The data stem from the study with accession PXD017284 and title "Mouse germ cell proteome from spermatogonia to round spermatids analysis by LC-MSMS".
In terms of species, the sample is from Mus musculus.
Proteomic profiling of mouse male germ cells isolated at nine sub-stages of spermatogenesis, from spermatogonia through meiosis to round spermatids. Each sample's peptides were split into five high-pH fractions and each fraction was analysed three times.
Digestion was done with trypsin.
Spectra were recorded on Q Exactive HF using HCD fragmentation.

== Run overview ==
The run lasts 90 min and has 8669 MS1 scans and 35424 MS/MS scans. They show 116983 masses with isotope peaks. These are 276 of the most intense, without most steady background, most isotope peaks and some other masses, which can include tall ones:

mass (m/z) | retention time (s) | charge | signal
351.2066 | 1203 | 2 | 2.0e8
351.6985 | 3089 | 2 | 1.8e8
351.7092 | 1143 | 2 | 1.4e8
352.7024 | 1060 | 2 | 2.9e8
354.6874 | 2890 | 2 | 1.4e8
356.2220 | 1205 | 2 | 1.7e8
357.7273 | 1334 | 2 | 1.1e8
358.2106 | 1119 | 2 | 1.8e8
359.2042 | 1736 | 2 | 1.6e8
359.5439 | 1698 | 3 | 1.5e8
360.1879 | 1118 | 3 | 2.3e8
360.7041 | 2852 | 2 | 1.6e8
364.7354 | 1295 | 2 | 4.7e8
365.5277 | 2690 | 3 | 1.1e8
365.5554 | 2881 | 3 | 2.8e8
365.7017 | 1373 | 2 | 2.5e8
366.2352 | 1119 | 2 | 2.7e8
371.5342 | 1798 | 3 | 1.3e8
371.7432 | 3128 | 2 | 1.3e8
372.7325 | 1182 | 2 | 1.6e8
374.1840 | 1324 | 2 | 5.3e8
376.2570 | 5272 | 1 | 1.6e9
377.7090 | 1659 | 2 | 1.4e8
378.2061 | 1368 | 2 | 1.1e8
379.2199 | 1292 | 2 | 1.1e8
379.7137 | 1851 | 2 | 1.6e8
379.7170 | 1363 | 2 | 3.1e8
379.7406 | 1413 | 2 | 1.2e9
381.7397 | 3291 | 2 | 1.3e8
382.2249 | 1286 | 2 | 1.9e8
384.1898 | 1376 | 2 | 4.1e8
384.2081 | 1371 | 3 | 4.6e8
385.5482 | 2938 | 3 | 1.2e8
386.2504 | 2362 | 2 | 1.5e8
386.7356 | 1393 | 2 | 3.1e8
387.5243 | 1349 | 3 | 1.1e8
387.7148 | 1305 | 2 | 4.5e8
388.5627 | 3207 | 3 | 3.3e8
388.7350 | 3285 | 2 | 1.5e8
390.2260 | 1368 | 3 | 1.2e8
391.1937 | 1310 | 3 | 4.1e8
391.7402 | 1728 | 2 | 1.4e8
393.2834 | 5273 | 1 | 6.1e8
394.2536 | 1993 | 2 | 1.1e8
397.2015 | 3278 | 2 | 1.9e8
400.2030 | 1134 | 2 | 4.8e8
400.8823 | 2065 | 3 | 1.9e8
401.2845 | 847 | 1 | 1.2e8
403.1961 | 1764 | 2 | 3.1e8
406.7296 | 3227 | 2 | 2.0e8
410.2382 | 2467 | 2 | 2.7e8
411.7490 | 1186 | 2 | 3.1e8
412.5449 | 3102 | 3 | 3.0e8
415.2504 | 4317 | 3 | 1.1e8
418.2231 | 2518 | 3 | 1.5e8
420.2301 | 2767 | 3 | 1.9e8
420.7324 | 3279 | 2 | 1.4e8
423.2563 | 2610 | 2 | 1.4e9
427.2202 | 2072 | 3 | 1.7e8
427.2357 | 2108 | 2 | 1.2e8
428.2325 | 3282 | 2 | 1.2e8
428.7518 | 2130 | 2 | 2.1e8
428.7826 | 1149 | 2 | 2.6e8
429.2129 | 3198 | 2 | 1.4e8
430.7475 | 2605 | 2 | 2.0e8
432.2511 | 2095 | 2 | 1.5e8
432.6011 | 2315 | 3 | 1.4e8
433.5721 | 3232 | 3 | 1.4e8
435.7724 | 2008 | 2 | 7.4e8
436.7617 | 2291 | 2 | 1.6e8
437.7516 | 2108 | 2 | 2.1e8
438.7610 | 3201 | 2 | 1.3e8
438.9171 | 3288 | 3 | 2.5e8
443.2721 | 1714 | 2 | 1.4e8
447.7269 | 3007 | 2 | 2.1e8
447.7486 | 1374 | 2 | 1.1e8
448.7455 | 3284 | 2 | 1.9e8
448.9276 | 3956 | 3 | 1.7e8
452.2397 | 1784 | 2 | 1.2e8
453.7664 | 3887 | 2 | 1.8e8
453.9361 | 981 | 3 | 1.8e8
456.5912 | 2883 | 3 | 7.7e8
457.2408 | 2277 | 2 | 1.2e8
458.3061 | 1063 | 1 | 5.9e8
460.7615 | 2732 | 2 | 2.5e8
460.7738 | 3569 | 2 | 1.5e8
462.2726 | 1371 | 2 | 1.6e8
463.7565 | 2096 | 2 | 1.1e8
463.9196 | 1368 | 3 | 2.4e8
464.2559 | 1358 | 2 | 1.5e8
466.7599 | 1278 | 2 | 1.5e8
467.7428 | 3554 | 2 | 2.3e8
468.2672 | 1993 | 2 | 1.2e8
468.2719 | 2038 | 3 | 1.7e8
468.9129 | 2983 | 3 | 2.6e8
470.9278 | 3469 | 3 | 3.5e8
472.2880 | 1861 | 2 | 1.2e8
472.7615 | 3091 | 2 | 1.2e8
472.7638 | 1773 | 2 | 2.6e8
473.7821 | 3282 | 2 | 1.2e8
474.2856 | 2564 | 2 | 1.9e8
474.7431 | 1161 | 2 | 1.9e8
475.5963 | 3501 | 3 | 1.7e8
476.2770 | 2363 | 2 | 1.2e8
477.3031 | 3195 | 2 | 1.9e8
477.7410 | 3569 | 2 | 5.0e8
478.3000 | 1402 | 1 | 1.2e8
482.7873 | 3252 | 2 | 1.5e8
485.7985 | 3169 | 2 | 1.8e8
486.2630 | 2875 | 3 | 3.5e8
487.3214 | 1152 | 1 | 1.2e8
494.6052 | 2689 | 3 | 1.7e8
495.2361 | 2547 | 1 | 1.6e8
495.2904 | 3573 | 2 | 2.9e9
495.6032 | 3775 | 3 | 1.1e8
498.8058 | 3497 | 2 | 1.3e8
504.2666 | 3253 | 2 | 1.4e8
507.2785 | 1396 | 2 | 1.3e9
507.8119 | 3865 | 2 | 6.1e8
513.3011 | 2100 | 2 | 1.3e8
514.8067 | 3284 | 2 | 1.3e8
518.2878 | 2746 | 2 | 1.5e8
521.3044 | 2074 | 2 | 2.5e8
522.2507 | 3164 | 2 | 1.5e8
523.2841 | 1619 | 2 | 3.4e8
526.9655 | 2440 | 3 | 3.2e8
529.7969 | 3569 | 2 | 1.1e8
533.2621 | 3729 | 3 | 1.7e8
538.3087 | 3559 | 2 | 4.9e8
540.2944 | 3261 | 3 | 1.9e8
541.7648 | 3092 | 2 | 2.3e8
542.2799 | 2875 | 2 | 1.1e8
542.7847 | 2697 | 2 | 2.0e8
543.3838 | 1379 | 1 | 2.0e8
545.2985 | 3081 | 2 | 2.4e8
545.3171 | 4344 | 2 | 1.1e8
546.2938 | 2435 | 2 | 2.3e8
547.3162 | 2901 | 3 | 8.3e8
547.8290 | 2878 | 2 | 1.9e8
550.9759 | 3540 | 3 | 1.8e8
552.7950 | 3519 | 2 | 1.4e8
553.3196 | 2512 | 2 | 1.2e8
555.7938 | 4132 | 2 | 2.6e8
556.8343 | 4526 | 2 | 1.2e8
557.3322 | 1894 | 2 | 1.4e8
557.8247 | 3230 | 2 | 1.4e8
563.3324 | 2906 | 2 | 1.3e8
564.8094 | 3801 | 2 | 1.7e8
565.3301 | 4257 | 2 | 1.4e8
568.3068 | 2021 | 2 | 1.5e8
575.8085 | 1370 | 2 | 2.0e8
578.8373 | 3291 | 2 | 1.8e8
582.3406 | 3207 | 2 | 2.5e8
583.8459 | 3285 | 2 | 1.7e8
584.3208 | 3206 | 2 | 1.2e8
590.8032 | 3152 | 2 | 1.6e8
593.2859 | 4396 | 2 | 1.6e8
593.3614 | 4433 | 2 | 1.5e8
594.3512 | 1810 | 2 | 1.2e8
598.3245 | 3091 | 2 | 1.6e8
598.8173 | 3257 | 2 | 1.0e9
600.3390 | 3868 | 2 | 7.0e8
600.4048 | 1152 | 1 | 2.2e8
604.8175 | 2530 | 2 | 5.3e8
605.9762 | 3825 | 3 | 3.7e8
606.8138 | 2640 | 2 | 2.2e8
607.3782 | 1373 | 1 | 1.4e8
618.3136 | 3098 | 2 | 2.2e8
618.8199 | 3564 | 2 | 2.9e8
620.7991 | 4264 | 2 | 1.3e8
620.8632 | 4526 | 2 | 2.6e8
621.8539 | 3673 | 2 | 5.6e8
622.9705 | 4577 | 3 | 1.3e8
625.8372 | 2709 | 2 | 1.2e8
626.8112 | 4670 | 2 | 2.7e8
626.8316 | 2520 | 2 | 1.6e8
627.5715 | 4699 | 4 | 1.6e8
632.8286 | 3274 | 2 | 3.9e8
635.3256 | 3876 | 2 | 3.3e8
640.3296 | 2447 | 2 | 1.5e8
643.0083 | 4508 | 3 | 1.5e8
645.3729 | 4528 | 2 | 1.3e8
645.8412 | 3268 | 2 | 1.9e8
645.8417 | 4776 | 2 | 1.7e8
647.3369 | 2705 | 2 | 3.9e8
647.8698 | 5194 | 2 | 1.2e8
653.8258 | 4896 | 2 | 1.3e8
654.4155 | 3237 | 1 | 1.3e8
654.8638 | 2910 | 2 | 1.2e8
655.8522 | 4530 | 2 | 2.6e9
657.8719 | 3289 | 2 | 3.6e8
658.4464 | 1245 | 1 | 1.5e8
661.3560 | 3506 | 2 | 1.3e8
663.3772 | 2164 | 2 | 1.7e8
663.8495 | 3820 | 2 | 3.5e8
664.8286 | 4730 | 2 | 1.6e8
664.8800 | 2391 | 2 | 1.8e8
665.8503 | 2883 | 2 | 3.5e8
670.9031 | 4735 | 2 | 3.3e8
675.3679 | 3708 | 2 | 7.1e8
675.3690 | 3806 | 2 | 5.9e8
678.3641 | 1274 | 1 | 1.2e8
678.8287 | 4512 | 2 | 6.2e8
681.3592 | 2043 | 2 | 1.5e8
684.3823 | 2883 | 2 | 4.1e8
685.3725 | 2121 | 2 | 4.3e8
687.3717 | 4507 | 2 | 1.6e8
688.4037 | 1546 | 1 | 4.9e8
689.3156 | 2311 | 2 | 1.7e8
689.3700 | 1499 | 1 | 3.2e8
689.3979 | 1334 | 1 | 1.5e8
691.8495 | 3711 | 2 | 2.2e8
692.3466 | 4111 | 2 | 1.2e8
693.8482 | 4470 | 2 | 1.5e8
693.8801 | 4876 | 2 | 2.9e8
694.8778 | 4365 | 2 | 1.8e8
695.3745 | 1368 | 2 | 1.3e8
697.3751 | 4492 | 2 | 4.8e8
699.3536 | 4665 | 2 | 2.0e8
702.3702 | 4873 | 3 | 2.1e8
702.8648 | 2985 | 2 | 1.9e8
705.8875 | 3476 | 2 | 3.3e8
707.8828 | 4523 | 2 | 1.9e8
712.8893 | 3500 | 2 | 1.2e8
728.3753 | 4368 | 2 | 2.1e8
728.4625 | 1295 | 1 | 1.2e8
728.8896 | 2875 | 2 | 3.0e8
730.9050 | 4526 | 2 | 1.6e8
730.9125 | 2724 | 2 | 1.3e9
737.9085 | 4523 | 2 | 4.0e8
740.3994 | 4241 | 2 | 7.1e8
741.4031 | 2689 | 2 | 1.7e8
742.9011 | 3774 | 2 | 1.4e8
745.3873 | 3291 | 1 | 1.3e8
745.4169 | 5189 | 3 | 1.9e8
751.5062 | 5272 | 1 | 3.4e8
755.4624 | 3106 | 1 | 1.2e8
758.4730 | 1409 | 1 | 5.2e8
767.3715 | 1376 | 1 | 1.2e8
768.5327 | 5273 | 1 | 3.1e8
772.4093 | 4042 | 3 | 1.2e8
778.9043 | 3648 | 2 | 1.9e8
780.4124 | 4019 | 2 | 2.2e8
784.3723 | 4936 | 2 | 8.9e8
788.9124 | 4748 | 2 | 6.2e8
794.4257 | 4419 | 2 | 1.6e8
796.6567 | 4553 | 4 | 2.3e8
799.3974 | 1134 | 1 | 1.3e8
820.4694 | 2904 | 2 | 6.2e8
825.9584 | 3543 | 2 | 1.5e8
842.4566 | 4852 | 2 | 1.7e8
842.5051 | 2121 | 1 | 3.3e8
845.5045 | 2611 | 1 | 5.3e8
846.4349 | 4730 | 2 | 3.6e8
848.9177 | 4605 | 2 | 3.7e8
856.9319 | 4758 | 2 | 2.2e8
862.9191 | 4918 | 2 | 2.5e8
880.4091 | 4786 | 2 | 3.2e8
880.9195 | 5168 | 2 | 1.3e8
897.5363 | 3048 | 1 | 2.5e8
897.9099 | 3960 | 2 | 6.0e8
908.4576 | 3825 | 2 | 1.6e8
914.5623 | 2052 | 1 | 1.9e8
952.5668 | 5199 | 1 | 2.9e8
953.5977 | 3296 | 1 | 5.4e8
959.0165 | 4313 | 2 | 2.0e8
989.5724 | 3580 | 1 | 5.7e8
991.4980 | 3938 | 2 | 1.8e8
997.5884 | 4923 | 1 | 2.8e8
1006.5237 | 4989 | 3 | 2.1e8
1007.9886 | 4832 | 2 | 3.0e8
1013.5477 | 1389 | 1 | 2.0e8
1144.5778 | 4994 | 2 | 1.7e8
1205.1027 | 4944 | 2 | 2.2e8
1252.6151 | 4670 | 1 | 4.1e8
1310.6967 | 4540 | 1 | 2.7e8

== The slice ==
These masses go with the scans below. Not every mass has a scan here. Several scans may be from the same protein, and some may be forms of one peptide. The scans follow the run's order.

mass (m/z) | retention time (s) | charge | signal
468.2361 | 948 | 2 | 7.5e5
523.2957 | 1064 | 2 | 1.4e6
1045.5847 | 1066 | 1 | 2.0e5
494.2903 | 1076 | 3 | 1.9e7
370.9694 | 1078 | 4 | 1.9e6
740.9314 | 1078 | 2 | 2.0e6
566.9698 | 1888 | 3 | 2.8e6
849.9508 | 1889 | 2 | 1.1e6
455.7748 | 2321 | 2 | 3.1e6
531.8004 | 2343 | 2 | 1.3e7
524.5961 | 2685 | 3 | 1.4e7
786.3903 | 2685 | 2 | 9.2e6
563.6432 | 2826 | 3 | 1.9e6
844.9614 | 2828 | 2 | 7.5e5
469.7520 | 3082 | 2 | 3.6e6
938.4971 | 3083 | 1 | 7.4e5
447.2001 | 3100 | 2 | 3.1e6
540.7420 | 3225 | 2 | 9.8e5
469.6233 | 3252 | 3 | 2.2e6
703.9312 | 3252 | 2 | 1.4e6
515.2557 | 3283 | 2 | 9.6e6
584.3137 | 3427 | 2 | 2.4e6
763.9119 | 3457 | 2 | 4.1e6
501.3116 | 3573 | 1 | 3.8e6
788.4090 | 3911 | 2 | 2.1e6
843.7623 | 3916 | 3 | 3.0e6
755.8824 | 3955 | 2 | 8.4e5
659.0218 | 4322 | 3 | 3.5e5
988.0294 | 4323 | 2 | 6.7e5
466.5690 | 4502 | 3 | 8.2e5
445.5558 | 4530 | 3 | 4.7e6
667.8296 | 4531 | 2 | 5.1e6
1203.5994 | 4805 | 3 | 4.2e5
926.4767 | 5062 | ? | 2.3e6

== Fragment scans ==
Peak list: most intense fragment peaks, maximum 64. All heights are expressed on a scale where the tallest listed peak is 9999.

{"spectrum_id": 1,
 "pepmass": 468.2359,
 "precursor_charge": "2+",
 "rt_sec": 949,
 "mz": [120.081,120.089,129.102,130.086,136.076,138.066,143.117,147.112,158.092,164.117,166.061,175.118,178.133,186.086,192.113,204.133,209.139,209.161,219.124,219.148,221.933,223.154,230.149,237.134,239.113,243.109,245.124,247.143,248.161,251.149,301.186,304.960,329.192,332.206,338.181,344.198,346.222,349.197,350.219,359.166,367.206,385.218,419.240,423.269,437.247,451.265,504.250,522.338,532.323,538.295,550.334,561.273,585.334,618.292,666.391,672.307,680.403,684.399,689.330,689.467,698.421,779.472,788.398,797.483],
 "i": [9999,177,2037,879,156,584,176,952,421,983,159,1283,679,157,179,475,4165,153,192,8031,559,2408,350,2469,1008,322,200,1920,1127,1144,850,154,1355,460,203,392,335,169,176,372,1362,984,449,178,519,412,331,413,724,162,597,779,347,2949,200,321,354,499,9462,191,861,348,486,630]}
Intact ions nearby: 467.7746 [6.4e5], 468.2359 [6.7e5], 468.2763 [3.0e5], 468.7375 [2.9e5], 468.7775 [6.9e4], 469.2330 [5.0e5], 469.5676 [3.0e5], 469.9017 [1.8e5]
Fragment annotation:
* 120.08 = Imm-F
* 158.09 = y1-NH3
* 175.12 = y1
* 186.09 = internal-AN
* 219.15 = a2
* 243.11 = internal-GAN
* 245.12 = y2-NH3
* 247.14 = b2
* 359.17 = y3-NH3
* 504.25 = y5
* 561.27 = y6
* 618.29 = y7
* 672.31 = y8-NH3
* 689.33 = y8
* 788.40 = y9
Likeliest peptide: FVAGGGANSR
ID confidence: 99%
Probable second peptide in the scan: HIISVHTK (2+), giving y1 147.11, y2 248.16, b2 251.15, y3 385.22, b4 451.27, b5 550.33, y6 684.40, y7 797.48

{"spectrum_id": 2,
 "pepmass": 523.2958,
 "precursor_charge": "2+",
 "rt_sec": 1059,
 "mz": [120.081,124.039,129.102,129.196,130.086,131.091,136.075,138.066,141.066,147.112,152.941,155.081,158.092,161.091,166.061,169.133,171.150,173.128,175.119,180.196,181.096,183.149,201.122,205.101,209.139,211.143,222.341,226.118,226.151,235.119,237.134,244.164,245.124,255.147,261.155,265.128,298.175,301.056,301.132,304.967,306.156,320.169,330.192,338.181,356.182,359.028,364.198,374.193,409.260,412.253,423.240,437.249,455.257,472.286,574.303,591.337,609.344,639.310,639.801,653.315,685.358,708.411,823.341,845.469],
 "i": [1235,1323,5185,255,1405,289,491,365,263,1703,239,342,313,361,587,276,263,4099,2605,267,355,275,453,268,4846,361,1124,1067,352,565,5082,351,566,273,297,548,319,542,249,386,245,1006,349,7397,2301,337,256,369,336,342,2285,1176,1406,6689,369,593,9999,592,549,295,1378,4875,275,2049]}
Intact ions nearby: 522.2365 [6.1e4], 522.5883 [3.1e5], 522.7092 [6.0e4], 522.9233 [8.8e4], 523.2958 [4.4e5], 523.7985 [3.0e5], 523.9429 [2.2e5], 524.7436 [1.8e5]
Fragment annotation:
* 158.09 = y1-NH3
* 173.13 = a2
* 175.12 = y1
* 183.15 = internal-PL-CO
* 201.12 = b2
* 209.14 = internal-VH-CO
* 211.14 = internal-PL
* 235.12 = internal-HP
* 237.13 = internal-VH
* 245.12 = y2-NH3
* 298.18 = internal-PLS
* 320.17 = b3-H2O
* 338.18 = b3
* 374.19 = internal-HVH
* 423.24 = y7(2+)
* 437.25 = b4
* 455.26 = y4-NH3
* 472.29 = y4
* 574.30 = b5
* 591.34 = y5-H2O
* 609.34 = y5
* 708.41 = y6
* 845.47 = y7
Likeliest peptide: TVHVHPLSR
ID confidence: 99%

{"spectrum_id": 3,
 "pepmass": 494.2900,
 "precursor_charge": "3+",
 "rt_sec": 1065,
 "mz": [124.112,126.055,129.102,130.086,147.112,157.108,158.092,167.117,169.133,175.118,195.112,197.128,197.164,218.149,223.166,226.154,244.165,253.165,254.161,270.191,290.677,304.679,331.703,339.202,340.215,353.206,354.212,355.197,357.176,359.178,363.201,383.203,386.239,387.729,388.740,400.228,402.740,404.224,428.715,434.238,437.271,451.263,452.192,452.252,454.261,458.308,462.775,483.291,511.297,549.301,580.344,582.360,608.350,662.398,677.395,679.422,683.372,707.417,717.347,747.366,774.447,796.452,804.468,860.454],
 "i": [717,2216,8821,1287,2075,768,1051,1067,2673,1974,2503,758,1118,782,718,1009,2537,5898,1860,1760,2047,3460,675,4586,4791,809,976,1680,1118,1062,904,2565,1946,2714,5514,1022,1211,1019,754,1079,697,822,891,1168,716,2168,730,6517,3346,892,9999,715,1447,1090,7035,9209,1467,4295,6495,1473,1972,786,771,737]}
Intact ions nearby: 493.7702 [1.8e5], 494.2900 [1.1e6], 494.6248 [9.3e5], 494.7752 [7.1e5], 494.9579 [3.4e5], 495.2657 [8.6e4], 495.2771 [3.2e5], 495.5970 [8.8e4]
Fragment annotation:
* 129.10 = y1-H2O
* 130.09 = y1-NH3
* 147.11 = y1
* 167.12 = internal-PP-CO
* 169.13 = internal-PV-CO
* 195.11 = internal-PP
* 197.13 = internal-PV
* 218.15 = y2
* 226.15 = internal-KP
* 254.16 = b2
* 290.68 = y6(2+)
* 304.68 = b5(2+)
* 339.20 = y7(2+)
* 354.21 = b6(2+)
* 355.20 = internal-PEK
* 363.20 = internal-PPPA
* 383.20 = b3
* 386.24 = y4
* 387.73 = y8(2+)
* 402.74 = b7(2+)
* 434.24 = internal-PPPAA
* 451.26 = b8(2+)
* 452.25 = internal-PEKP
* 454.26 = internal-EKPV
* 483.29 = y5
* 511.30 = b4
* 580.34 = y6
* 608.35 = b5
* 677.40 = y7
* 679.42 = a6
* 707.42 = b6
* 774.45 = y8
* 804.47 = b7
Likeliest peptide: RPEKPVPPPPPAAK
ID confidence: 99%

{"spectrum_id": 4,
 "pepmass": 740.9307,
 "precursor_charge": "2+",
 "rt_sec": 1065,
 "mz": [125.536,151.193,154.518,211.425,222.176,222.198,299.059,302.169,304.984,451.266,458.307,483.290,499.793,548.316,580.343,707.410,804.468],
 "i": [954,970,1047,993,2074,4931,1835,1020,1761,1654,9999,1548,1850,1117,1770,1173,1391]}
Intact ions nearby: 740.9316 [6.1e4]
Same neutral mass as scan 3, at another charge and at about the same time. The peaks in common include that scan's b6, b7, b8(2+), y5 and y6.
Fragment annotation:
* 451.27 = b8(2+)
* 483.29 = y5
* 499.79 = b9(2+)
* 548.32 = b10(2+)
* 580.34 = y6
* 707.41 = b6
* 804.47 = b7
Likeliest peptide: RPEKPVPPPPPAAK
ID confidence: 90%

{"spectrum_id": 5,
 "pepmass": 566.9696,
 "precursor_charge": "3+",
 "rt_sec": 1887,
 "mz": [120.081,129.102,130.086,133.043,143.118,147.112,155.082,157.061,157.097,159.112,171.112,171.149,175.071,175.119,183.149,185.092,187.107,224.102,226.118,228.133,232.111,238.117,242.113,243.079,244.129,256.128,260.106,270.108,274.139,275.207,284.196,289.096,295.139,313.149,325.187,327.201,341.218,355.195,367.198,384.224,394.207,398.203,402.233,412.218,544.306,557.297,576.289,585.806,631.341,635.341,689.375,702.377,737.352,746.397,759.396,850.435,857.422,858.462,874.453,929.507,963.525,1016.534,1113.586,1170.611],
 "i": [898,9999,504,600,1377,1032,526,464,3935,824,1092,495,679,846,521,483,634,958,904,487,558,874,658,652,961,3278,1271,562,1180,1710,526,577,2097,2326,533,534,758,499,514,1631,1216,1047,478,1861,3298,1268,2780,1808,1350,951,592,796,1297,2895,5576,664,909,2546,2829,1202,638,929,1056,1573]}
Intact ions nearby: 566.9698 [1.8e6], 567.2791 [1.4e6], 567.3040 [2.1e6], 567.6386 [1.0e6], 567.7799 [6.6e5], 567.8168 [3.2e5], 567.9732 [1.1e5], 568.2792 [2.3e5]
Fragment annotation:
* 129.10 = a2
* 130.09 = y1-NH3
* 143.12 = internal-AV-CO
* 147.11 = y1
* 155.08 = internal-GP
* 157.06 = internal-SS-H2O
* 157.10 = b2
* 171.11 = internal-AV
* 175.07 = internal-SS
* 185.09 = internal-PS
* 187.11 = y3-NH3(2+)
* 224.10 = internal-GPS-H2O
* 226.12 = b3-H2O
* 228.13 = internal-AVG
* 238.12 = internal-PSA-H2O
* 242.11 = internal-GPS
* 244.13 = b3
* 256.13 = internal-PSA
* 270.11 = internal-PGD
* 274.14 = internal-VSS
* 275.21 = y2
* 313.15 = b4-H2O
* 355.20 = internal-PSAV
* 398.20 = internal-PGDK
* 412.22 = b5-H2O
* 544.31 = y5
* 557.30 = y12(2+)
* 585.81 = y13(2+)
* 631.34 = y6
* 635.34 = y14(2+)
* 702.38 = y7
* 759.40 = y8
* 858.46 = y9
* 929.51 = y10
* 1016.53 = y11
* 1113.59 = y12
* 1170.61 = y13
Likeliest peptide: GVSSVVGPSAVGASPGDKK
ID confidence: 99%

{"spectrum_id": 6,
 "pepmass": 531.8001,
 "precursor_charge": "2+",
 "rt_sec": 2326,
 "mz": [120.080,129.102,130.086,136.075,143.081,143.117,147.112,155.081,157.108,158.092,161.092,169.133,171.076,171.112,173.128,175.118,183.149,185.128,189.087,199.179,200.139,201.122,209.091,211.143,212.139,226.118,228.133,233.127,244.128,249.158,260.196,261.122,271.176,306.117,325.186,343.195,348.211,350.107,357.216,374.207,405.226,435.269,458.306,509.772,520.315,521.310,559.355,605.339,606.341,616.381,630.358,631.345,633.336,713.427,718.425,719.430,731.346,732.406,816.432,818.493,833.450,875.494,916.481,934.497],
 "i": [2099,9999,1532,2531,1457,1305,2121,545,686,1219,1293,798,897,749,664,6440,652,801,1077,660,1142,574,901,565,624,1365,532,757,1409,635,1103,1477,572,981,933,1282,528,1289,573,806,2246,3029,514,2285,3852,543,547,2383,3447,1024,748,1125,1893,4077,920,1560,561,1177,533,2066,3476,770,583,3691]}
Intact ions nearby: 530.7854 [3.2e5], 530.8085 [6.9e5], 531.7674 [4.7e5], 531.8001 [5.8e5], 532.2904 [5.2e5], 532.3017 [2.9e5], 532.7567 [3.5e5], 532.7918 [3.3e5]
Fragment annotation:
* 157.11 = y1-H2O
* 158.09 = y1-NH3
* 175.12 = y1
* 212.14 = b2-H2O
* 405.23 = y3
* 633.34 = y5
* 732.41 = y6
* 816.43 = y7-NH3
* 833.45 = y7
* 916.48 = y8-H2O
* 934.50 = y8
Likeliest peptide: KTTVLDVMR
ID confidence: 99%

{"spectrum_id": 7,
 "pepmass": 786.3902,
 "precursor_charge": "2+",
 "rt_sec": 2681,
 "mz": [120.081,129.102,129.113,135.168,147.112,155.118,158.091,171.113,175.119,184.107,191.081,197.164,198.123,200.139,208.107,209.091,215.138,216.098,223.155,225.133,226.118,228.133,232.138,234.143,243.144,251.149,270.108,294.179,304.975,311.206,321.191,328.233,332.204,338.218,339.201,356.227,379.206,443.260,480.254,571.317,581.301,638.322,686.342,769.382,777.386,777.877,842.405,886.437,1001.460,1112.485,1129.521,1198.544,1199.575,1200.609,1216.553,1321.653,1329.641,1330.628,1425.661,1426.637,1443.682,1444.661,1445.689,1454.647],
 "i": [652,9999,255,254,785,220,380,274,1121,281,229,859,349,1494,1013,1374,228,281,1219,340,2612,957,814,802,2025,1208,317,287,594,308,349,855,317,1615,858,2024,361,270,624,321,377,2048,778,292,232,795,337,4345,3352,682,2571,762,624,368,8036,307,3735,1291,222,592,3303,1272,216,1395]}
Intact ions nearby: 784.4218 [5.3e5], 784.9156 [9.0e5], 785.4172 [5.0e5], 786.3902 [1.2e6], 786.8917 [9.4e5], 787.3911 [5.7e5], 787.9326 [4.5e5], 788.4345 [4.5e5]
Fragment annotation:
* 120.08 = Imm-F
* 129.11 = Imm-R
* 158.09 = y1-NH3
* 175.12 = y1
* 200.14 = internal-NI-CO
* 216.10 = internal-SQ
* 225.13 = b2-H2O
* 226.12 = b2-NH3
* 228.13 = internal-NI
* 232.14 = y2
* 243.14 = b2
* 328.23 = a3
* 338.22 = b3-H2O
* 339.20 = b3-NH3
* 356.23 = b3
* 379.21 = y3
* 443.26 = b4
* 480.25 = y4
* 571.32 = b5
* 581.30 = y5
* 638.32 = y6
* 686.34 = b6
* 769.38 = b7-H2O
* 777.39 = precursor-H2O(2+)
* 777.88 = precursor-NH3(2+)
* 886.44 = y8
* 1001.46 = y9
* 1112.49 = y10-NH3
* 1129.52 = y10
* 1198.54 = y11-H2O
* 1216.55 = y11
* 1329.64 = y12
* 1425.66 = y13-H2O
* 1426.64 = y13-NH3
* 1443.68 = y13
Likeliest peptide: KNISQDTFGTTFGR
ID confidence: 99%

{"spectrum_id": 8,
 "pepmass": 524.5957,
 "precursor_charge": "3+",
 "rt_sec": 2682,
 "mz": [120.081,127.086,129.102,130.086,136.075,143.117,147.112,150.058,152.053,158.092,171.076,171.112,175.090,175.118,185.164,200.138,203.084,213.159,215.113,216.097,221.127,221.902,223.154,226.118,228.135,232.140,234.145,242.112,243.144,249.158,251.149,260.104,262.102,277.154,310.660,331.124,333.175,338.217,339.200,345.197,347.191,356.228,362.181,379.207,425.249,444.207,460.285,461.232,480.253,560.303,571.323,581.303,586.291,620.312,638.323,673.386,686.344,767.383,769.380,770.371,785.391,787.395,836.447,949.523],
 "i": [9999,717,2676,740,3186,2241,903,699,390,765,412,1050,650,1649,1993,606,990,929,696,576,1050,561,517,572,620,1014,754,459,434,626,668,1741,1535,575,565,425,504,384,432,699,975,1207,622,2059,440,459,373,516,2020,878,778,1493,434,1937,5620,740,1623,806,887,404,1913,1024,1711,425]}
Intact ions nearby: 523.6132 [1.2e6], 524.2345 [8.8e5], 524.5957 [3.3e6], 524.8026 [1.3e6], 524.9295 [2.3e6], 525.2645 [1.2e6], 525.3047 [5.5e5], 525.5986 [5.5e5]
Same neutral mass as scan 7, in a different charge state and at about the same time. The peaks in common include that scan's b5, b6, y1, y2, y3, y4, y5 and y6.
Fragment annotation:
* 120.08 = Imm-F
* 158.09 = y1-NH3
* 175.12 = y1
* 200.14 = internal-NI-CO
* 215.11 = y2-NH3
* 216.10 = internal-SQ
* 226.12 = b2-NH3
* 228.14 = internal-NI
* 232.14 = y2
* 243.14 = b2
* 277.15 = b5-H2O(2+)
* 310.66 = y6-H2O(2+)
* 331.12 = internal-SQD
* 338.22 = b3-H2O
* 339.20 = b3-NH3
* 356.23 = b3
* 362.18 = y3-NH3
* 379.21 = y3
* 425.25 = b4-H2O
* 444.21 = internal-ISQD
* 480.25 = y4
* 571.32 = b5
* 581.30 = y5
* 620.31 = y6-H2O
* 638.32 = y6
* 686.34 = b6
* 767.38 = y7-H2O
* 769.38 = b7-H2O
* 770.37 = b7-NH3
* 785.39 = y7
* 787.40 = b7
Likeliest peptide: KNISQDTFGTTFGR
ID confidence: 99%
Probable second peptide in the scan: VLYLVQGEK (2+), giving y1 147.11, b2 213.16, y3 333.18, y4 461.23, y5 560.30, y6 673.39, y7 836.45

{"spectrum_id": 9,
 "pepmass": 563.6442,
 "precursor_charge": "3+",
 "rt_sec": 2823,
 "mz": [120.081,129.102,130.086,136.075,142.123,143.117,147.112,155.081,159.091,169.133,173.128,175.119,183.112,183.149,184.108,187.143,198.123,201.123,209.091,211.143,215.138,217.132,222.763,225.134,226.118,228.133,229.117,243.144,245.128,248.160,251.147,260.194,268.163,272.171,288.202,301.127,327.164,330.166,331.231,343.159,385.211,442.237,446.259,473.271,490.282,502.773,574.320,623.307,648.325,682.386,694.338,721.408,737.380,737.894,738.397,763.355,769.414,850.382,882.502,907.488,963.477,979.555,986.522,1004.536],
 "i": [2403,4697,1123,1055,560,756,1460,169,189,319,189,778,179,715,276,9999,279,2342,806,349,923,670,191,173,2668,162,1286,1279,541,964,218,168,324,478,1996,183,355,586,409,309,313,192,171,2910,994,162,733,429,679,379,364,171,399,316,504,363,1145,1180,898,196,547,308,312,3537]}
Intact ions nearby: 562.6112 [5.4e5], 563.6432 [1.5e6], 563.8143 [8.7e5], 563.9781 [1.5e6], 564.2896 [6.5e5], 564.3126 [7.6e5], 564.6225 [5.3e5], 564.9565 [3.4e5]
Fragment annotation:
* 129.10 = y1-H2O
* 130.09 = y1-NH3
* 136.08 = Imm-Y
* 147.11 = y1
* 155.08 = internal-PG
* 187.14 = a2
* 198.12 = internal-PQ-CO
* 201.12 = internal-LD-CO
* 215.14 = b2
* 226.12 = internal-PQ
* 228.13 = y4-H2O(2+)
* 229.12 = internal-LD
* 243.14 = internal-NK
* 248.16 = y2
* 268.16 = internal-PGL
* 327.16 = internal-TPQ
* 330.17 = b3
* 343.16 = internal-DLN
* 473.27 = y4
* 502.77 = y9(2+)
* 574.32 = y5
* 737.38 = y6
* 737.89 = y13(2+)
* 738.40 = y13(2+)+i
* 907.49 = y8
* 986.52 = y9-H2O
* 1004.54 = y9
Likeliest peptide: TLDLNKPGLYTPQTK
ID confidence: 99%

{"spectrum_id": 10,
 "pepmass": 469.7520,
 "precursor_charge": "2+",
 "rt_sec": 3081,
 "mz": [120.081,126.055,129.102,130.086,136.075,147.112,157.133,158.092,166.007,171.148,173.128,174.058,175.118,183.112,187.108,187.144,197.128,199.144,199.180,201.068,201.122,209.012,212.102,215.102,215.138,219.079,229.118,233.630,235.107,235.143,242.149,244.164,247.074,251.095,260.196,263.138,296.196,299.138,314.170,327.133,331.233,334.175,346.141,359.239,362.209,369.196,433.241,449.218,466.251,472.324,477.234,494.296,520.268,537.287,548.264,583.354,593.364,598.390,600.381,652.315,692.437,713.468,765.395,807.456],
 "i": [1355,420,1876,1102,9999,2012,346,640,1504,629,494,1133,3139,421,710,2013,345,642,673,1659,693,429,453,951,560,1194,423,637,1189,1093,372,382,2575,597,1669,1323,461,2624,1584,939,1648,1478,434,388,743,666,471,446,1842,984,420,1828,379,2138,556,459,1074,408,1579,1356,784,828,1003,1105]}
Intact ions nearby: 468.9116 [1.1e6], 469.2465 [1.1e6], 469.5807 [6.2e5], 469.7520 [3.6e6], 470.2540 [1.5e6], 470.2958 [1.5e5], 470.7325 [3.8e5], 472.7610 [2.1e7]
Fragment annotation:
* 129.10 = y1-H2O
* 130.09 = y1-NH3
* 136.08 = Imm-Y
* 147.11 = y1
* 219.08 = a2
* 247.07 = b2
* 260.20 = y2
* 314.17 = internal-DVV
* 331.23 = y3
* 334.18 = internal-VYA
* 346.14 = b3
* 362.21 = internal-VVY
* 433.24 = internal-VVYA
* 477.23 = internal-DVVY
* 494.30 = y4
* 593.36 = y5
* 692.44 = y6
* 807.46 = y7
Likeliest peptide: MDVVYALK
ID confidence: 99%

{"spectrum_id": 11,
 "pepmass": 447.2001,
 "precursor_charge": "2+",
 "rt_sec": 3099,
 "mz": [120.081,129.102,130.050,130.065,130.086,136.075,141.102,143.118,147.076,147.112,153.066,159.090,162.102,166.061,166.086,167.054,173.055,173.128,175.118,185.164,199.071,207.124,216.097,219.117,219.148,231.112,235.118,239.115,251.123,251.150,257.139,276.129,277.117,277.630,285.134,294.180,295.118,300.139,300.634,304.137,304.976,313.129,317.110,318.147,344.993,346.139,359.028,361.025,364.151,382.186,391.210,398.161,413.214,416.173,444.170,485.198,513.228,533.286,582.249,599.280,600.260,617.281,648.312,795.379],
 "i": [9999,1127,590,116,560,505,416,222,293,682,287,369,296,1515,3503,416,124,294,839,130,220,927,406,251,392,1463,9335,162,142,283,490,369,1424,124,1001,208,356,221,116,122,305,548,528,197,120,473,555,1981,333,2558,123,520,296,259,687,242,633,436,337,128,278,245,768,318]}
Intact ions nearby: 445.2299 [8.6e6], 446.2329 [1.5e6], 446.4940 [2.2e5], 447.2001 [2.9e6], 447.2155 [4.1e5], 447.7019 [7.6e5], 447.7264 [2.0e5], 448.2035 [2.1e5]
Fragment annotation:
* 120.08 = Imm-F
* 166.09 = y1
* 207.12 = a2
* 216.10 = internal-SQ
* 235.12 = b2
* 257.14 = internal-HF-CO
* 277.12 = y2-NH3
* 285.13 = internal-HF
* 300.63 = b5(2+)
* 364.15 = y3-NH3
* 382.19 = b3
* 416.17 = internal-HFM
* 513.23 = b4
* 582.25 = b5-H2O
* 600.26 = b5
Likeliest peptide: PHFMSQF
ID confidence: 90%

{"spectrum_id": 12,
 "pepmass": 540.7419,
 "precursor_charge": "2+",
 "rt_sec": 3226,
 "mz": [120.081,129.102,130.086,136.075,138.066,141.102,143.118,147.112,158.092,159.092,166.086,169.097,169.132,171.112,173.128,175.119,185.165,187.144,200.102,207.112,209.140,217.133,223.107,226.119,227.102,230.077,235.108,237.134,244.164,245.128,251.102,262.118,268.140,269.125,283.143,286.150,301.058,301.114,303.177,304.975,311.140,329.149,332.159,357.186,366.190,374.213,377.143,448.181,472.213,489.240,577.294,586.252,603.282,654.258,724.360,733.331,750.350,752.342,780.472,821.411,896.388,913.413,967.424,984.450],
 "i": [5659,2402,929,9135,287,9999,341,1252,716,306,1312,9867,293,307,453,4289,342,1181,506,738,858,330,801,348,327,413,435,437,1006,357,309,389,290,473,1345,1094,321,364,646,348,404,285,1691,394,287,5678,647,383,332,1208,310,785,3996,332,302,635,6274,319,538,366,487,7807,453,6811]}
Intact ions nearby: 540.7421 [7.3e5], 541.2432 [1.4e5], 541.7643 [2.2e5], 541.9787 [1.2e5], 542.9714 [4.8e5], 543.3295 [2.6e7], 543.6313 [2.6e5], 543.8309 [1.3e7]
Fragment annotation: no assignments
Likeliest peptide: not identified

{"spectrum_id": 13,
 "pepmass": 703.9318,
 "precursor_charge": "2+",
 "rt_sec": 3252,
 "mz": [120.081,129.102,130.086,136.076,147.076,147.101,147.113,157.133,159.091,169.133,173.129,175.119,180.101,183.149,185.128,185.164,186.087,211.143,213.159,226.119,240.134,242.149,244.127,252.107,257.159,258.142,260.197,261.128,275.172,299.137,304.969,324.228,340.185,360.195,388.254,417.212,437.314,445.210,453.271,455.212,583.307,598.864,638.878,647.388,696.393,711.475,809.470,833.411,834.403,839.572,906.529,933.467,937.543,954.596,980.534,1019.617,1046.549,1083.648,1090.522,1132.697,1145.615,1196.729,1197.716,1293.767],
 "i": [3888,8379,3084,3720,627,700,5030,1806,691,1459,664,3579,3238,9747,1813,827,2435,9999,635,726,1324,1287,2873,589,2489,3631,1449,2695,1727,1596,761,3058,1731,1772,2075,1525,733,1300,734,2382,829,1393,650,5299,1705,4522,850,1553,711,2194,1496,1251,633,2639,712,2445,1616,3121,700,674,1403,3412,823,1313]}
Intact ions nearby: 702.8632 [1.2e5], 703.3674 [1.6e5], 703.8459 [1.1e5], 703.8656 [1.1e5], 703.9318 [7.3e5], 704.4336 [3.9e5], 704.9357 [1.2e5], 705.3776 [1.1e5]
Fragment annotation:
* 129.10 = y1-H2O
* 130.09 = y1-NH3
* 147.11 = y1
* 183.15 = a2
* 211.14 = b2
* 242.15 = internal-LQ
* 244.13 = internal-DK
* 257.16 = y2-H2O
* 258.14 = y2-NH3
* 275.17 = y2
* 324.23 = b3
* 340.19 = b6-NH3(2+)
* 388.25 = y3
* 437.31 = internal-PLLL
* 453.27 = b4
* 455.21 = internal-PLED
* 583.31 = internal-PLEDK
* 598.86 = y10(2+)
* 638.88 = y11-NH3(2+)
* 647.39 = y11(2+)
* 696.39 = b6
* 711.48 = y6
* 839.57 = y7
* 906.53 = b8
* 954.60 = y8
* 1019.62 = b9
* 1083.65 = y9
* 1132.70 = b10
* 1196.73 = y10
* 1293.77 = y11
Likeliest peptide: LPLEDKPLLLQK
ID confidence: 99%

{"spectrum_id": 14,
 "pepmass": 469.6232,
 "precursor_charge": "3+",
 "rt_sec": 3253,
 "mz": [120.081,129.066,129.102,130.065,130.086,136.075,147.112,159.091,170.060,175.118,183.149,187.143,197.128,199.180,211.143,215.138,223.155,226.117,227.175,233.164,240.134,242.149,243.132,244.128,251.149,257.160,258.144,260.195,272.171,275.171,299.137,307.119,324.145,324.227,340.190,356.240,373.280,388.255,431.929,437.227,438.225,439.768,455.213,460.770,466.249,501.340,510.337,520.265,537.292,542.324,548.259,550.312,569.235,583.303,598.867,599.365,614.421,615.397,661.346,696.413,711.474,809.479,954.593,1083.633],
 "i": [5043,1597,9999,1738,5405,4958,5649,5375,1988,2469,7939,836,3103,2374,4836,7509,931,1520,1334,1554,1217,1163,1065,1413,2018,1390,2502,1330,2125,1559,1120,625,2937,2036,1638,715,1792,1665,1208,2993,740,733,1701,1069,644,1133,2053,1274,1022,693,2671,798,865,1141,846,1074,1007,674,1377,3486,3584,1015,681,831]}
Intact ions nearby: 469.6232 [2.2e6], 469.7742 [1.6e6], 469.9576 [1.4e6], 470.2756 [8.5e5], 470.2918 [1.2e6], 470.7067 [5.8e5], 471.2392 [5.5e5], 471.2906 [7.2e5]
The same neutral mass as scan 13, at another charge and at about the same time. Shared peaks include scan 13's b3, y1, y2, y3, y6, y8, y9 and y10(2+).
Fragment annotation:
* 129.10 = y1-H2O
* 130.09 = y1-NH3
* 147.11 = y1
* 183.15 = a2
* 211.14 = b2
* 257.16 = y2-H2O
* 258.14 = y2-NH3
* 275.17 = y2
* 324.23 = b3
* 340.19 = b6-NH3(2+)
* 356.24 = y6(2+)
* 388.26 = y3
* 431.93 = y11(3+)
* 455.21 = internal-PLED
* 501.34 = y4
* 542.32 = y9(2+)
* 583.30 = internal-PLEDK
* 598.87 = y10(2+)
* 599.37 = y10(2+)+i
* 614.42 = y5
* 711.47 = y6
* 954.59 = y8
* 1083.63 = y9
Likeliest peptide: LPLEDKPLLLQK
ID confidence: 99%

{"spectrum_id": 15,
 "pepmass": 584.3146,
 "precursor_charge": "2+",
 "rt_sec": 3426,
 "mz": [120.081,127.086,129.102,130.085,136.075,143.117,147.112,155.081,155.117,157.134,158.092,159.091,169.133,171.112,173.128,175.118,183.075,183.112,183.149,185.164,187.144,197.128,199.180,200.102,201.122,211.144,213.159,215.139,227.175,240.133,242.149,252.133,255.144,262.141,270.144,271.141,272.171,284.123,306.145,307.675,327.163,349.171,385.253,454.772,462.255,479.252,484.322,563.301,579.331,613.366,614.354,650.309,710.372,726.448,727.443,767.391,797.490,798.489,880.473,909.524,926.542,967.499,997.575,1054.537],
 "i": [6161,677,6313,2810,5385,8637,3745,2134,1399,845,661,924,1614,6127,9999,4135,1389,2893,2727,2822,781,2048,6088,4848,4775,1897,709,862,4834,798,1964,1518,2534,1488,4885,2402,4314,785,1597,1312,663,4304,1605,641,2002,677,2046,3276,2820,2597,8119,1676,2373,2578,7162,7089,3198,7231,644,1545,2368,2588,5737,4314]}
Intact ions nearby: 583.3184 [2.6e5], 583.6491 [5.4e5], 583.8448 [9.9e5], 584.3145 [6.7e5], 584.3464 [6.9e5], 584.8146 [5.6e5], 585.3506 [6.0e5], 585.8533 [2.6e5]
Fragment annotation:
* 120.08 = Imm-F
* 129.10 = y1-H2O
* 130.09 = y1-NH3
* 147.11 = y1
* 173.13 = a2
* 183.11 = b2-H2O
* 201.12 = b2
* 262.14 = y2
* 270.14 = b3-H2O
* 306.15 = internal-GFT
* 349.17 = y3
* 462.26 = y4
* 563.30 = y5
* 710.37 = y6
* 767.39 = y7
* 880.47 = y8
* 967.50 = y9
* 1054.54 = y10
Likeliest peptide: ISSIGFTLSDK
ID confidence: 99%
Probable second peptide in the scan: AVAQALEVIPR (2+), giving b2 171.11, y1 175.12, b3 242.15, y2 272.17, y3 385.25, y4 484.32, y5 613.37, y6 726.45, y7 797.49

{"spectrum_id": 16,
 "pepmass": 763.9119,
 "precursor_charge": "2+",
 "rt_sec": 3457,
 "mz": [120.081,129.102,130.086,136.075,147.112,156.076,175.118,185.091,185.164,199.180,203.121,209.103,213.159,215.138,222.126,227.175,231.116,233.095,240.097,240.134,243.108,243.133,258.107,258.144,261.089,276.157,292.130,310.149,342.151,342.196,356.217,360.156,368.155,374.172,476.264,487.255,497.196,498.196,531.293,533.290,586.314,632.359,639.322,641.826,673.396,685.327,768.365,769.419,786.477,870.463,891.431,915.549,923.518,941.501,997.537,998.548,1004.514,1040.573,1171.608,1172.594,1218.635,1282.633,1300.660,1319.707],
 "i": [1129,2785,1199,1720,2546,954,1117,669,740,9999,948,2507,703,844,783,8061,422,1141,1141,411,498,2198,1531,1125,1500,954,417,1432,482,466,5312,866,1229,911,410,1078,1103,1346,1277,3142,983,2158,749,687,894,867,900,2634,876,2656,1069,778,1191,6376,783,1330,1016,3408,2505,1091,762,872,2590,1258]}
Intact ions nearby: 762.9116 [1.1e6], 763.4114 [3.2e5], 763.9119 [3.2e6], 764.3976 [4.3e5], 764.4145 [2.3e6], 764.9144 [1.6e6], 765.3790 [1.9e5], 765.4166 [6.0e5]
Fragment annotation:
* 129.10 = y1-H2O
* 130.09 = y1-NH3
* 147.11 = y1
* 199.18 = a2
* 203.12 = internal-MV-CO
* 215.14 = internal-LE-CO
* 227.18 = b2
* 231.12 = internal-MV
* 233.10 = internal-EM-CO
* 243.13 = internal-LE
* 258.14 = y2-H2O
* 261.09 = internal-EM
* 276.16 = y2
* 310.15 = internal-ATH
* 356.22 = b3
* 360.16 = internal-EMV
* 374.17 = internal-LEM
* 476.26 = y4
* 487.26 = b4
* 533.29 = y5
* 586.31 = y11(2+)
* 632.36 = y6
* 641.83 = y12-H2O(2+)
* 769.42 = y7
* 870.46 = y8
* 941.50 = y9
* 1040.57 = y10
* 1171.61 = y11
* 1282.63 = y12-H2O
* 1300.66 = y12
Likeliest peptide: LLEMVATHVGSLEK
ID confidence: 99%

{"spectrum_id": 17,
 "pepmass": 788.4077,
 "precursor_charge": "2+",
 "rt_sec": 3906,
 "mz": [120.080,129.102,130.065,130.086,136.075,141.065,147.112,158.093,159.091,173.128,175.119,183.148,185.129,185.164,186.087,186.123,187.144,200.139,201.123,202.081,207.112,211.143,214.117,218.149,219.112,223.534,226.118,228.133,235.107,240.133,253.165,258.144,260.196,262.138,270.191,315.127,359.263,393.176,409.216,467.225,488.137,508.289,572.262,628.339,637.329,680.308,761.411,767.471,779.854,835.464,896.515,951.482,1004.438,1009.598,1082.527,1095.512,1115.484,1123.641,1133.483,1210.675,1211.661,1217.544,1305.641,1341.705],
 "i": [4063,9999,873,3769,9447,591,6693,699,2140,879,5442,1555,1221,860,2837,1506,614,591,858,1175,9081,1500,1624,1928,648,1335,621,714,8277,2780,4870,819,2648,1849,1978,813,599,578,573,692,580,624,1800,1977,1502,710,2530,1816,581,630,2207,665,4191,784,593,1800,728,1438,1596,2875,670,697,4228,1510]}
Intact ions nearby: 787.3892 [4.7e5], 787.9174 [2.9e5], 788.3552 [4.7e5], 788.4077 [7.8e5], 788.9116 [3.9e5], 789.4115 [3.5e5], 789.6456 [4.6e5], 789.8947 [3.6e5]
Fragment annotation:
* 129.10 = y1-H2O
* 130.09 = y1-NH3
* 136.08 = Imm-Y
* 147.11 = y1
* 207.11 = a2
* 235.11 = b2
* 260.20 = y2
* 359.26 = y3
* 409.22 = internal-SHLA
* 467.23 = internal-LESH
* 680.31 = b6
* 767.47 = y7
* 896.52 = y8
* 1009.60 = y9
* 1123.64 = y10
* 1210.68 = y11
* 1217.54 = b11
* 1341.71 = y12
Likeliest peptide: AYMSNLESHLAVLK
ID confidence: 99%

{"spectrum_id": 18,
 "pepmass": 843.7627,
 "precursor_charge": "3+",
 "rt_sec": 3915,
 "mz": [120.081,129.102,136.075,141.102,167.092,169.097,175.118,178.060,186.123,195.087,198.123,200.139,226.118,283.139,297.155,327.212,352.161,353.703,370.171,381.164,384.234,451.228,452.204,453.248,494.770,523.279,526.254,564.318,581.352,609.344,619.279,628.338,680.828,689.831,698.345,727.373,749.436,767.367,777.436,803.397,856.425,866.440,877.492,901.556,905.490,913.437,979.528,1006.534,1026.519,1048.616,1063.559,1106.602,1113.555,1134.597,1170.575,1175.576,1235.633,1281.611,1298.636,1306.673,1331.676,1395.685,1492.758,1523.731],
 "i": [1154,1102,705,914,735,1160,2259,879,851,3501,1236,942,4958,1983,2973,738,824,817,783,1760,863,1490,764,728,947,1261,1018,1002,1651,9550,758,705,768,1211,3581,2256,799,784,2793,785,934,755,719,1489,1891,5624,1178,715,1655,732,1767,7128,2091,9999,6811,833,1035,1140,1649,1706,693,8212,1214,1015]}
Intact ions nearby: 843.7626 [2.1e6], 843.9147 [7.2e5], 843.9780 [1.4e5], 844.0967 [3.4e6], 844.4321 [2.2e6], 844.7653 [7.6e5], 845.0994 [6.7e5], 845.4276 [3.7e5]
Fragment annotation:
* 120.08 = b2-NH3(2+)
* 136.08 = Imm-Y
* 141.10 = internal-PA-CO
* 169.10 = internal-PA
* 175.12 = y1
* 226.12 = y3(2+)
* 283.14 = internal-GPQ
* 297.16 = internal-QPA
* 327.21 = b3
* 353.70 = b7(2+)
* 370.17 = internal-PQGS
* 384.23 = b4
* 451.23 = y3
* 453.25 = b9(2+)
* 494.77 = b10-H2O(2+)
* 523.28 = b11-H2O(2+)
* 581.35 = a6
* 609.34 = b6
* 689.83 = y12-NH3(2+)
* 698.35 = y12(2+)
* 727.37 = y5
* 749.44 = a8
* 777.44 = b8
* 856.43 = y6
* 877.49 = a9
* 905.49 = b9
* 913.44 = y7
* 1006.53 = b10
* 1026.52 = y8
* 1063.56 = b11
* 1106.60 = a12
* 1113.56 = y9
* 1134.60 = b12
* 1170.58 = y10
* 1281.61 = y11-NH3
* 1298.64 = y11
* 1395.69 = y12
* 1523.73 = y14
Likeliest peptide: RVAGPQPAQTGAPQGSLGEYLFER
ID confidence: 99%
Probable second peptide in the scan: NIGAGVMQIAISQDNR (2+), giving y5 619.28, y7 803.40, y10 1175.58, y12 1331.68

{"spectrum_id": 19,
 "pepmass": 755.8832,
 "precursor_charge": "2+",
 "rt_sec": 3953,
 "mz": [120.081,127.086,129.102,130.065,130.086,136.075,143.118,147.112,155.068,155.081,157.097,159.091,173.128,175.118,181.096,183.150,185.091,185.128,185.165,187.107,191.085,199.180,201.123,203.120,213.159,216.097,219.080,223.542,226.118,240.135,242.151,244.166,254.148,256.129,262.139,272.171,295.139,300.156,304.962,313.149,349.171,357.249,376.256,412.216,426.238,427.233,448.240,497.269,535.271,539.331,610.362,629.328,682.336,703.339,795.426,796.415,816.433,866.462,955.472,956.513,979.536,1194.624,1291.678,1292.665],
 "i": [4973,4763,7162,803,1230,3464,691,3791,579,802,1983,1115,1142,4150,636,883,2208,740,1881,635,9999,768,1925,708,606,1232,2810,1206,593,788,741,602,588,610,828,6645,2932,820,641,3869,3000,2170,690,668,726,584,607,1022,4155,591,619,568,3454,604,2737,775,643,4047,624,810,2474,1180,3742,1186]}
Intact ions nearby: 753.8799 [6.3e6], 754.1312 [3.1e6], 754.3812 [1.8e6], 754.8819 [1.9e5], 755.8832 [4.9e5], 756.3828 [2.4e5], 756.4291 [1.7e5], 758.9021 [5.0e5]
Fragment annotation:
* 120.08 = Imm-F
* 129.10 = y1-H2O
* 130.09 = y1-NH3
* 147.11 = y1
* 155.08 = b2-CH4SO
* 157.10 = internal-PS-CO
* 185.09 = internal-PS
* 185.13 = internal-LA
* 187.11 = internal-SV
* 191.09 = a2
* 216.10 = internal-SQ
* 219.08 = b2
* 242.15 = internal-QL
* 256.13 = internal-APS
* 262.14 = y2
* 295.14 = internal-PSQ-H2O
* 313.15 = internal-PSQ
* 349.17 = y3
* 448.24 = y4
* 497.27 = internal-PSQLA
* 535.27 = y5
* 682.34 = y6
* 795.43 = y7
* 866.46 = y8
* 979.54 = y9
* 1194.62 = y11
* 1291.68 = y12
Likeliest peptide: M[Oxidation]APSQLALFSVSDK as its M+1 isotope
ID confidence: 99%

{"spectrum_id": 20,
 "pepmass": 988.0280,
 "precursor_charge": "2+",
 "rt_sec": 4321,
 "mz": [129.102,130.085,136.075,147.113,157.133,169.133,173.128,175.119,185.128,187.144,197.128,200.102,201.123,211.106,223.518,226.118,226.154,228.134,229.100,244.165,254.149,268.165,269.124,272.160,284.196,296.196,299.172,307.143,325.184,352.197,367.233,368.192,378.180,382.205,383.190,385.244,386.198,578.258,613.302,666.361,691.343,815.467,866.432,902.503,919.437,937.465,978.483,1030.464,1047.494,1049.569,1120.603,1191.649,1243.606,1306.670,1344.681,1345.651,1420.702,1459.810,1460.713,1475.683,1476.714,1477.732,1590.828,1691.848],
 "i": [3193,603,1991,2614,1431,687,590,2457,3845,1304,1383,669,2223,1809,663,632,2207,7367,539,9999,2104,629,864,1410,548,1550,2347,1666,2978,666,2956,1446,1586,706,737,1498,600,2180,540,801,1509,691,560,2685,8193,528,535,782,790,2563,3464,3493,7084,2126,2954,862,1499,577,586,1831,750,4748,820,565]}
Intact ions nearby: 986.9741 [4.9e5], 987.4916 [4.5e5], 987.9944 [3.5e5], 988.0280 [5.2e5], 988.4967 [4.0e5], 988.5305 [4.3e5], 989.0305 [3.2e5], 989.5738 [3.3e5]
Fragment annotation:
* 157.13 = a2
* 175.12 = y1
* 185.13 = b2
* 254.15 = internal-TLG-H2O
* 272.16 = internal-TLG
* 284.20 = b3
* 367.23 = b4-H2O
* 385.24 = b4
* 815.47 = y7
* 902.50 = y8
* 1049.57 = y9
* 1120.60 = y10
* 1191.65 = y11
* 1306.67 = y12
* 1420.70 = y13
* 1460.71 = y14-NH3
* 1477.73 = y14
* 1590.83 = y15
Likeliest peptide: ALVTLGNN[Deamidated]AAFSTNQAIIR
ID confidence: 98%

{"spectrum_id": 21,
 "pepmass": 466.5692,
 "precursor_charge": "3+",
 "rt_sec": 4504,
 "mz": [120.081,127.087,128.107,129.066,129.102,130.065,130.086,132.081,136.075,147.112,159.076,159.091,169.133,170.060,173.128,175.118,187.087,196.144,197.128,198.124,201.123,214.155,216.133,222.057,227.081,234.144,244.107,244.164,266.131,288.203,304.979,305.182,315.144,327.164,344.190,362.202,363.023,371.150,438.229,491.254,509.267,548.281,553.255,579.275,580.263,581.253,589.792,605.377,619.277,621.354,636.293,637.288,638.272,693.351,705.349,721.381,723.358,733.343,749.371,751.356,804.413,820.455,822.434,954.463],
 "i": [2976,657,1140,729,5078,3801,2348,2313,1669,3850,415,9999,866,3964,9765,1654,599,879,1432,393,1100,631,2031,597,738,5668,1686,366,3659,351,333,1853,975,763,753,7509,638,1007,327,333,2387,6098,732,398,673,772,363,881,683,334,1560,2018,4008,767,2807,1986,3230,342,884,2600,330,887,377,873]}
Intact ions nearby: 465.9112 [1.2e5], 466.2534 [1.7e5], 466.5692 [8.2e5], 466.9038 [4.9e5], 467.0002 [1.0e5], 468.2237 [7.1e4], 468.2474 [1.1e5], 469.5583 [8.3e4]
Fragment annotation:
* 129.07 = internal-GA
* 129.10 = y1-H2O
* 130.09 = y1-NH3
* 147.11 = y1
* 159.08 = internal-AS
* 159.09 = Imm-W
* 173.13 = a2
* 201.12 = b2
* 216.13 = y2-H2O
* 234.14 = y2
* 244.11 = internal-WG
* 266.13 = y5-NH3(2+)
* 305.18 = y3
* 315.14 = internal-WGA
* 344.19 = y4-H2O
* 362.20 = y4
* 548.28 = y5
* 553.26 = a5
* 581.25 = b5
* 638.27 = b6
* 723.36 = a7
* 733.34 = b7-H2O
* 751.36 = b7
Likeliest peptide: SIQLDGLVWGASK plus an aluminium ion in place of three protons (+23.958 Da), site not determined
ID confidence: 90%

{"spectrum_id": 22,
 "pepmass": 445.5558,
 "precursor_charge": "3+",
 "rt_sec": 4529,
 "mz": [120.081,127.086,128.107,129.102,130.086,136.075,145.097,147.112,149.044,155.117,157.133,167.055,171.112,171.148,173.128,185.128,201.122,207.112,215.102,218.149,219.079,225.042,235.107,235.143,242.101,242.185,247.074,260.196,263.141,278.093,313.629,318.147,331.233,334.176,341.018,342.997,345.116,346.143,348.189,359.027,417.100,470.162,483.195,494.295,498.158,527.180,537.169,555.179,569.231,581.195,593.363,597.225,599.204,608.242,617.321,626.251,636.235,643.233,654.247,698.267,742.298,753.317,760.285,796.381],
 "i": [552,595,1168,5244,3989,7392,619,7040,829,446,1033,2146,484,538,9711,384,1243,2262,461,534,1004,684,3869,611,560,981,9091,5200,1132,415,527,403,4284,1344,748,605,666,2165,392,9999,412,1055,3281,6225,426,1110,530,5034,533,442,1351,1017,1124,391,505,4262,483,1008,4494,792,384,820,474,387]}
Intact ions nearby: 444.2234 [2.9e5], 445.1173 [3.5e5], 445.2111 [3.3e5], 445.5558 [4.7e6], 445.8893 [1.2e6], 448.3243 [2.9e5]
Compared with scan 10, this peptide measures about 396.16 Da heavier. The peaks in common include scan 10's y1, y2, y3, y4 and y5. Shifted by that mass: scan 10's b2 to 643.23 (b6 here), b3 to 742.30 (b7 here).
Fragment annotation:
* 129.10 = y1-H2O
* 130.09 = y1-NH3
* 136.08 = Imm-Y
* 147.11 = y1
* 173.13 = a2
* 201.12 = b2
* 242.19 = y2-H2O
* 260.20 = y2
* 331.23 = y3
* 334.18 = internal-VYA
* 348.19 = internal-YAL
* 494.30 = y4
* 593.36 = y5
* 643.23 = b6
* 742.30 = b7
Likeliest peptide: TVTAMDVVYALK plus an aluminium ion in place of three protons (+23.958 Da), site not determined
ID confidence: 90%

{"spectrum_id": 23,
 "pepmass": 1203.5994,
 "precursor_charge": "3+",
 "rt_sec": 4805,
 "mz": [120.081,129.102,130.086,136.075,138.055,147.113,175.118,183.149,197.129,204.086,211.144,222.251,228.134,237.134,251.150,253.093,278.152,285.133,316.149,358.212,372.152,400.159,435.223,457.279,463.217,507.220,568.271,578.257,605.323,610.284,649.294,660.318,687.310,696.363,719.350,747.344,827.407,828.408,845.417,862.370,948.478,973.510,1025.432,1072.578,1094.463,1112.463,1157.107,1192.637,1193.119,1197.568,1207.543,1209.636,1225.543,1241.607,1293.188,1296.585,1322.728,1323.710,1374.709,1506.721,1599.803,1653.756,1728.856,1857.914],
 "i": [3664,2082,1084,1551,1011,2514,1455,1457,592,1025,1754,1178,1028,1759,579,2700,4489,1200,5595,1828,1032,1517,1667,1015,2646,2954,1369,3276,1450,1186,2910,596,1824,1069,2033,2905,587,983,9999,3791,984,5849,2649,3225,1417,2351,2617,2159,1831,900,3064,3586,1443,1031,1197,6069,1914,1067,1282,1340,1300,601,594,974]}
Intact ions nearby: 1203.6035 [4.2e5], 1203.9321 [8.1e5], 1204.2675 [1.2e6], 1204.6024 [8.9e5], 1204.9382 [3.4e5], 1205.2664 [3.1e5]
Fragment annotation:
* 120.08 = Imm-F
* 129.10 = y1-H2O
* 130.09 = y1-NH3
* 136.08 = Imm-Y
* 147.11 = y1
* 183.15 = internal-PL-CO
* 197.13 = internal-PV
* 211.14 = internal-PL
* 228.13 = internal-VQ
* 237.13 = internal-HV
* 251.15 = internal-LH
* 253.09 = internal-HD
* 278.15 = y2
* 285.13 = internal-FH
* 316.15 = b3
* 358.21 = internal-PLF
* 372.15 = internal-QEN
* 400.16 = internal-FHD
* 435.22 = a4
* 457.28 = internal-PLFV
* 463.22 = b4
* 507.22 = y5
* 578.26 = y6
* 605.32 = y12(2+)
* 610.28 = b5
* 649.29 = y7
* 719.35 = a6
* 747.34 = b6
* 845.42 = y9
* 862.37 = b7
* 973.51 = y10
* 1025.43 = b8
* 1072.58 = y11
* 1094.46 = b9-H2O
* 1112.46 = b9
* 1157.11 = y21(2+)
* 1207.54 = b10-H2O
* 1209.64 = y12
* 1225.54 = b10
* 1296.59 = b11
* 1322.73 = y13
* 1506.72 = b13
* 1728.86 = y16
Likeliest peptide: SDLFFHDYSIAPLFVQENYLHVKPVAAGGDMK
ID confidence: 99%

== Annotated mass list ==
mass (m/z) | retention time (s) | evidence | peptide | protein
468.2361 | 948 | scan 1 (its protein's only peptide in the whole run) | FVAGGGANSR | Gtpbp10 (rests on one peptide)
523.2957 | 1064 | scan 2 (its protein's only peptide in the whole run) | TVHVHPLSR | Wdr76 (rests on one peptide)
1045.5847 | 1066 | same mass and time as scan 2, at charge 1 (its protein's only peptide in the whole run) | TVHVHPLSR | Wdr76 (rests on one peptide)
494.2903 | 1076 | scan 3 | RPEKPVPPPPPAAK | Cd2ap
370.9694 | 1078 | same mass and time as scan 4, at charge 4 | RPEKPVPPPPPAAK | Cd2ap
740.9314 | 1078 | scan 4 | RPEKPVPPPPPAAK | Cd2ap
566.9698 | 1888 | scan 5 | GVSSVVGPSAVGASPGDKK | Dis3l2
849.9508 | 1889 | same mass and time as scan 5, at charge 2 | GVSSVVGPSAVGASPGDKK | Dis3l2
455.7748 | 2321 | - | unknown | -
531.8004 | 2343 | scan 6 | KTTVLDVMR | Tubg1 (or a close relative)
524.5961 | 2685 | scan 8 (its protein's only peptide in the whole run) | KNISQDTFGTTFGR | Rpf2 (rests on one peptide)
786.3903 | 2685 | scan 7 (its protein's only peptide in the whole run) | KNISQDTFGTTFGR | Rpf2 (rests on one peptide)
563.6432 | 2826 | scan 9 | TLDLNKPGLYTPQTK | Ndc80
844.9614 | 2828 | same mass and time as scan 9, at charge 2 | TLDLNKPGLYTPQTK | Ndc80
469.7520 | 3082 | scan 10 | MDVVYALK | H4c1
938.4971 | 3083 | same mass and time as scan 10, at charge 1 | MDVVYALK | H4c1
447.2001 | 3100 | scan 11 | PHFMSQF | Metap1
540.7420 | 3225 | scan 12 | unknown | -
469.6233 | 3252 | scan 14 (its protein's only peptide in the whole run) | LPLEDKPLLLQK | Esco2 (rests on one peptide)
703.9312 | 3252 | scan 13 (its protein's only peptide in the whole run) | LPLEDKPLLLQK | Esco2 (rests on one peptide)
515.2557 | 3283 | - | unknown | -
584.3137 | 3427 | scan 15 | ISSIGFTLSDK | Ndufaf1
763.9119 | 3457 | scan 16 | LLEMVATHVGSLEK | Ndc80
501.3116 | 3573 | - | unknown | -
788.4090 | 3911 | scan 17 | AYMSNLESHLAVLK | Ndc80
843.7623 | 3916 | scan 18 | RVAGPQPAQTGAPQGSLGEYLFER | Ftl1
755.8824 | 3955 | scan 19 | M[Oxidation]APSQLALFSVSDK as its M+1 isotope | Atic
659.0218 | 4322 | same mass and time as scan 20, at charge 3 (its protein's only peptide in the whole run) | ALVTLGNN[Deamidated]AAFSTNQAIIR | Armc10 (rests on one peptide)
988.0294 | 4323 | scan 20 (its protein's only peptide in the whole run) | ALVTLGNN[Deamidated]AAFSTNQAIIR | Armc10 (rests on one peptide)
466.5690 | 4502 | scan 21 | SIQLDGLVWGASK, carrying an aluminium ion in place of three protons (+23.958 Da) at an undetermined site | Eef1d
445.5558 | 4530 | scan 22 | TVTAMDVVYALK plus an aluminium ion in place of three protons (+23.958 Da), site not determined | H4c1
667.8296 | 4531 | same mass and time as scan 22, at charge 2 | TVTAMDVVYALK plus an aluminium ion in place of three protons (+23.958 Da), site not determined | H4c1
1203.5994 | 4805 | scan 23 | SDLFFHDYSIAPLFVQENYLHVKPVAAGGDMK | Rfc1
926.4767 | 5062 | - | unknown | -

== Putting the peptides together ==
- Scans 9, 16 and 17: 3 peptides of Kinetochore protein NDC80 homolog (Ndc80, Q9D0F1). These scans cover residues 21-35, 312-325 and 585-598 of its 642 residues.
- Scans 10 and 22: 2 peptides of Histone H4 (H4c1, P62806). These scans cover residues 81-92 of its 103 residues.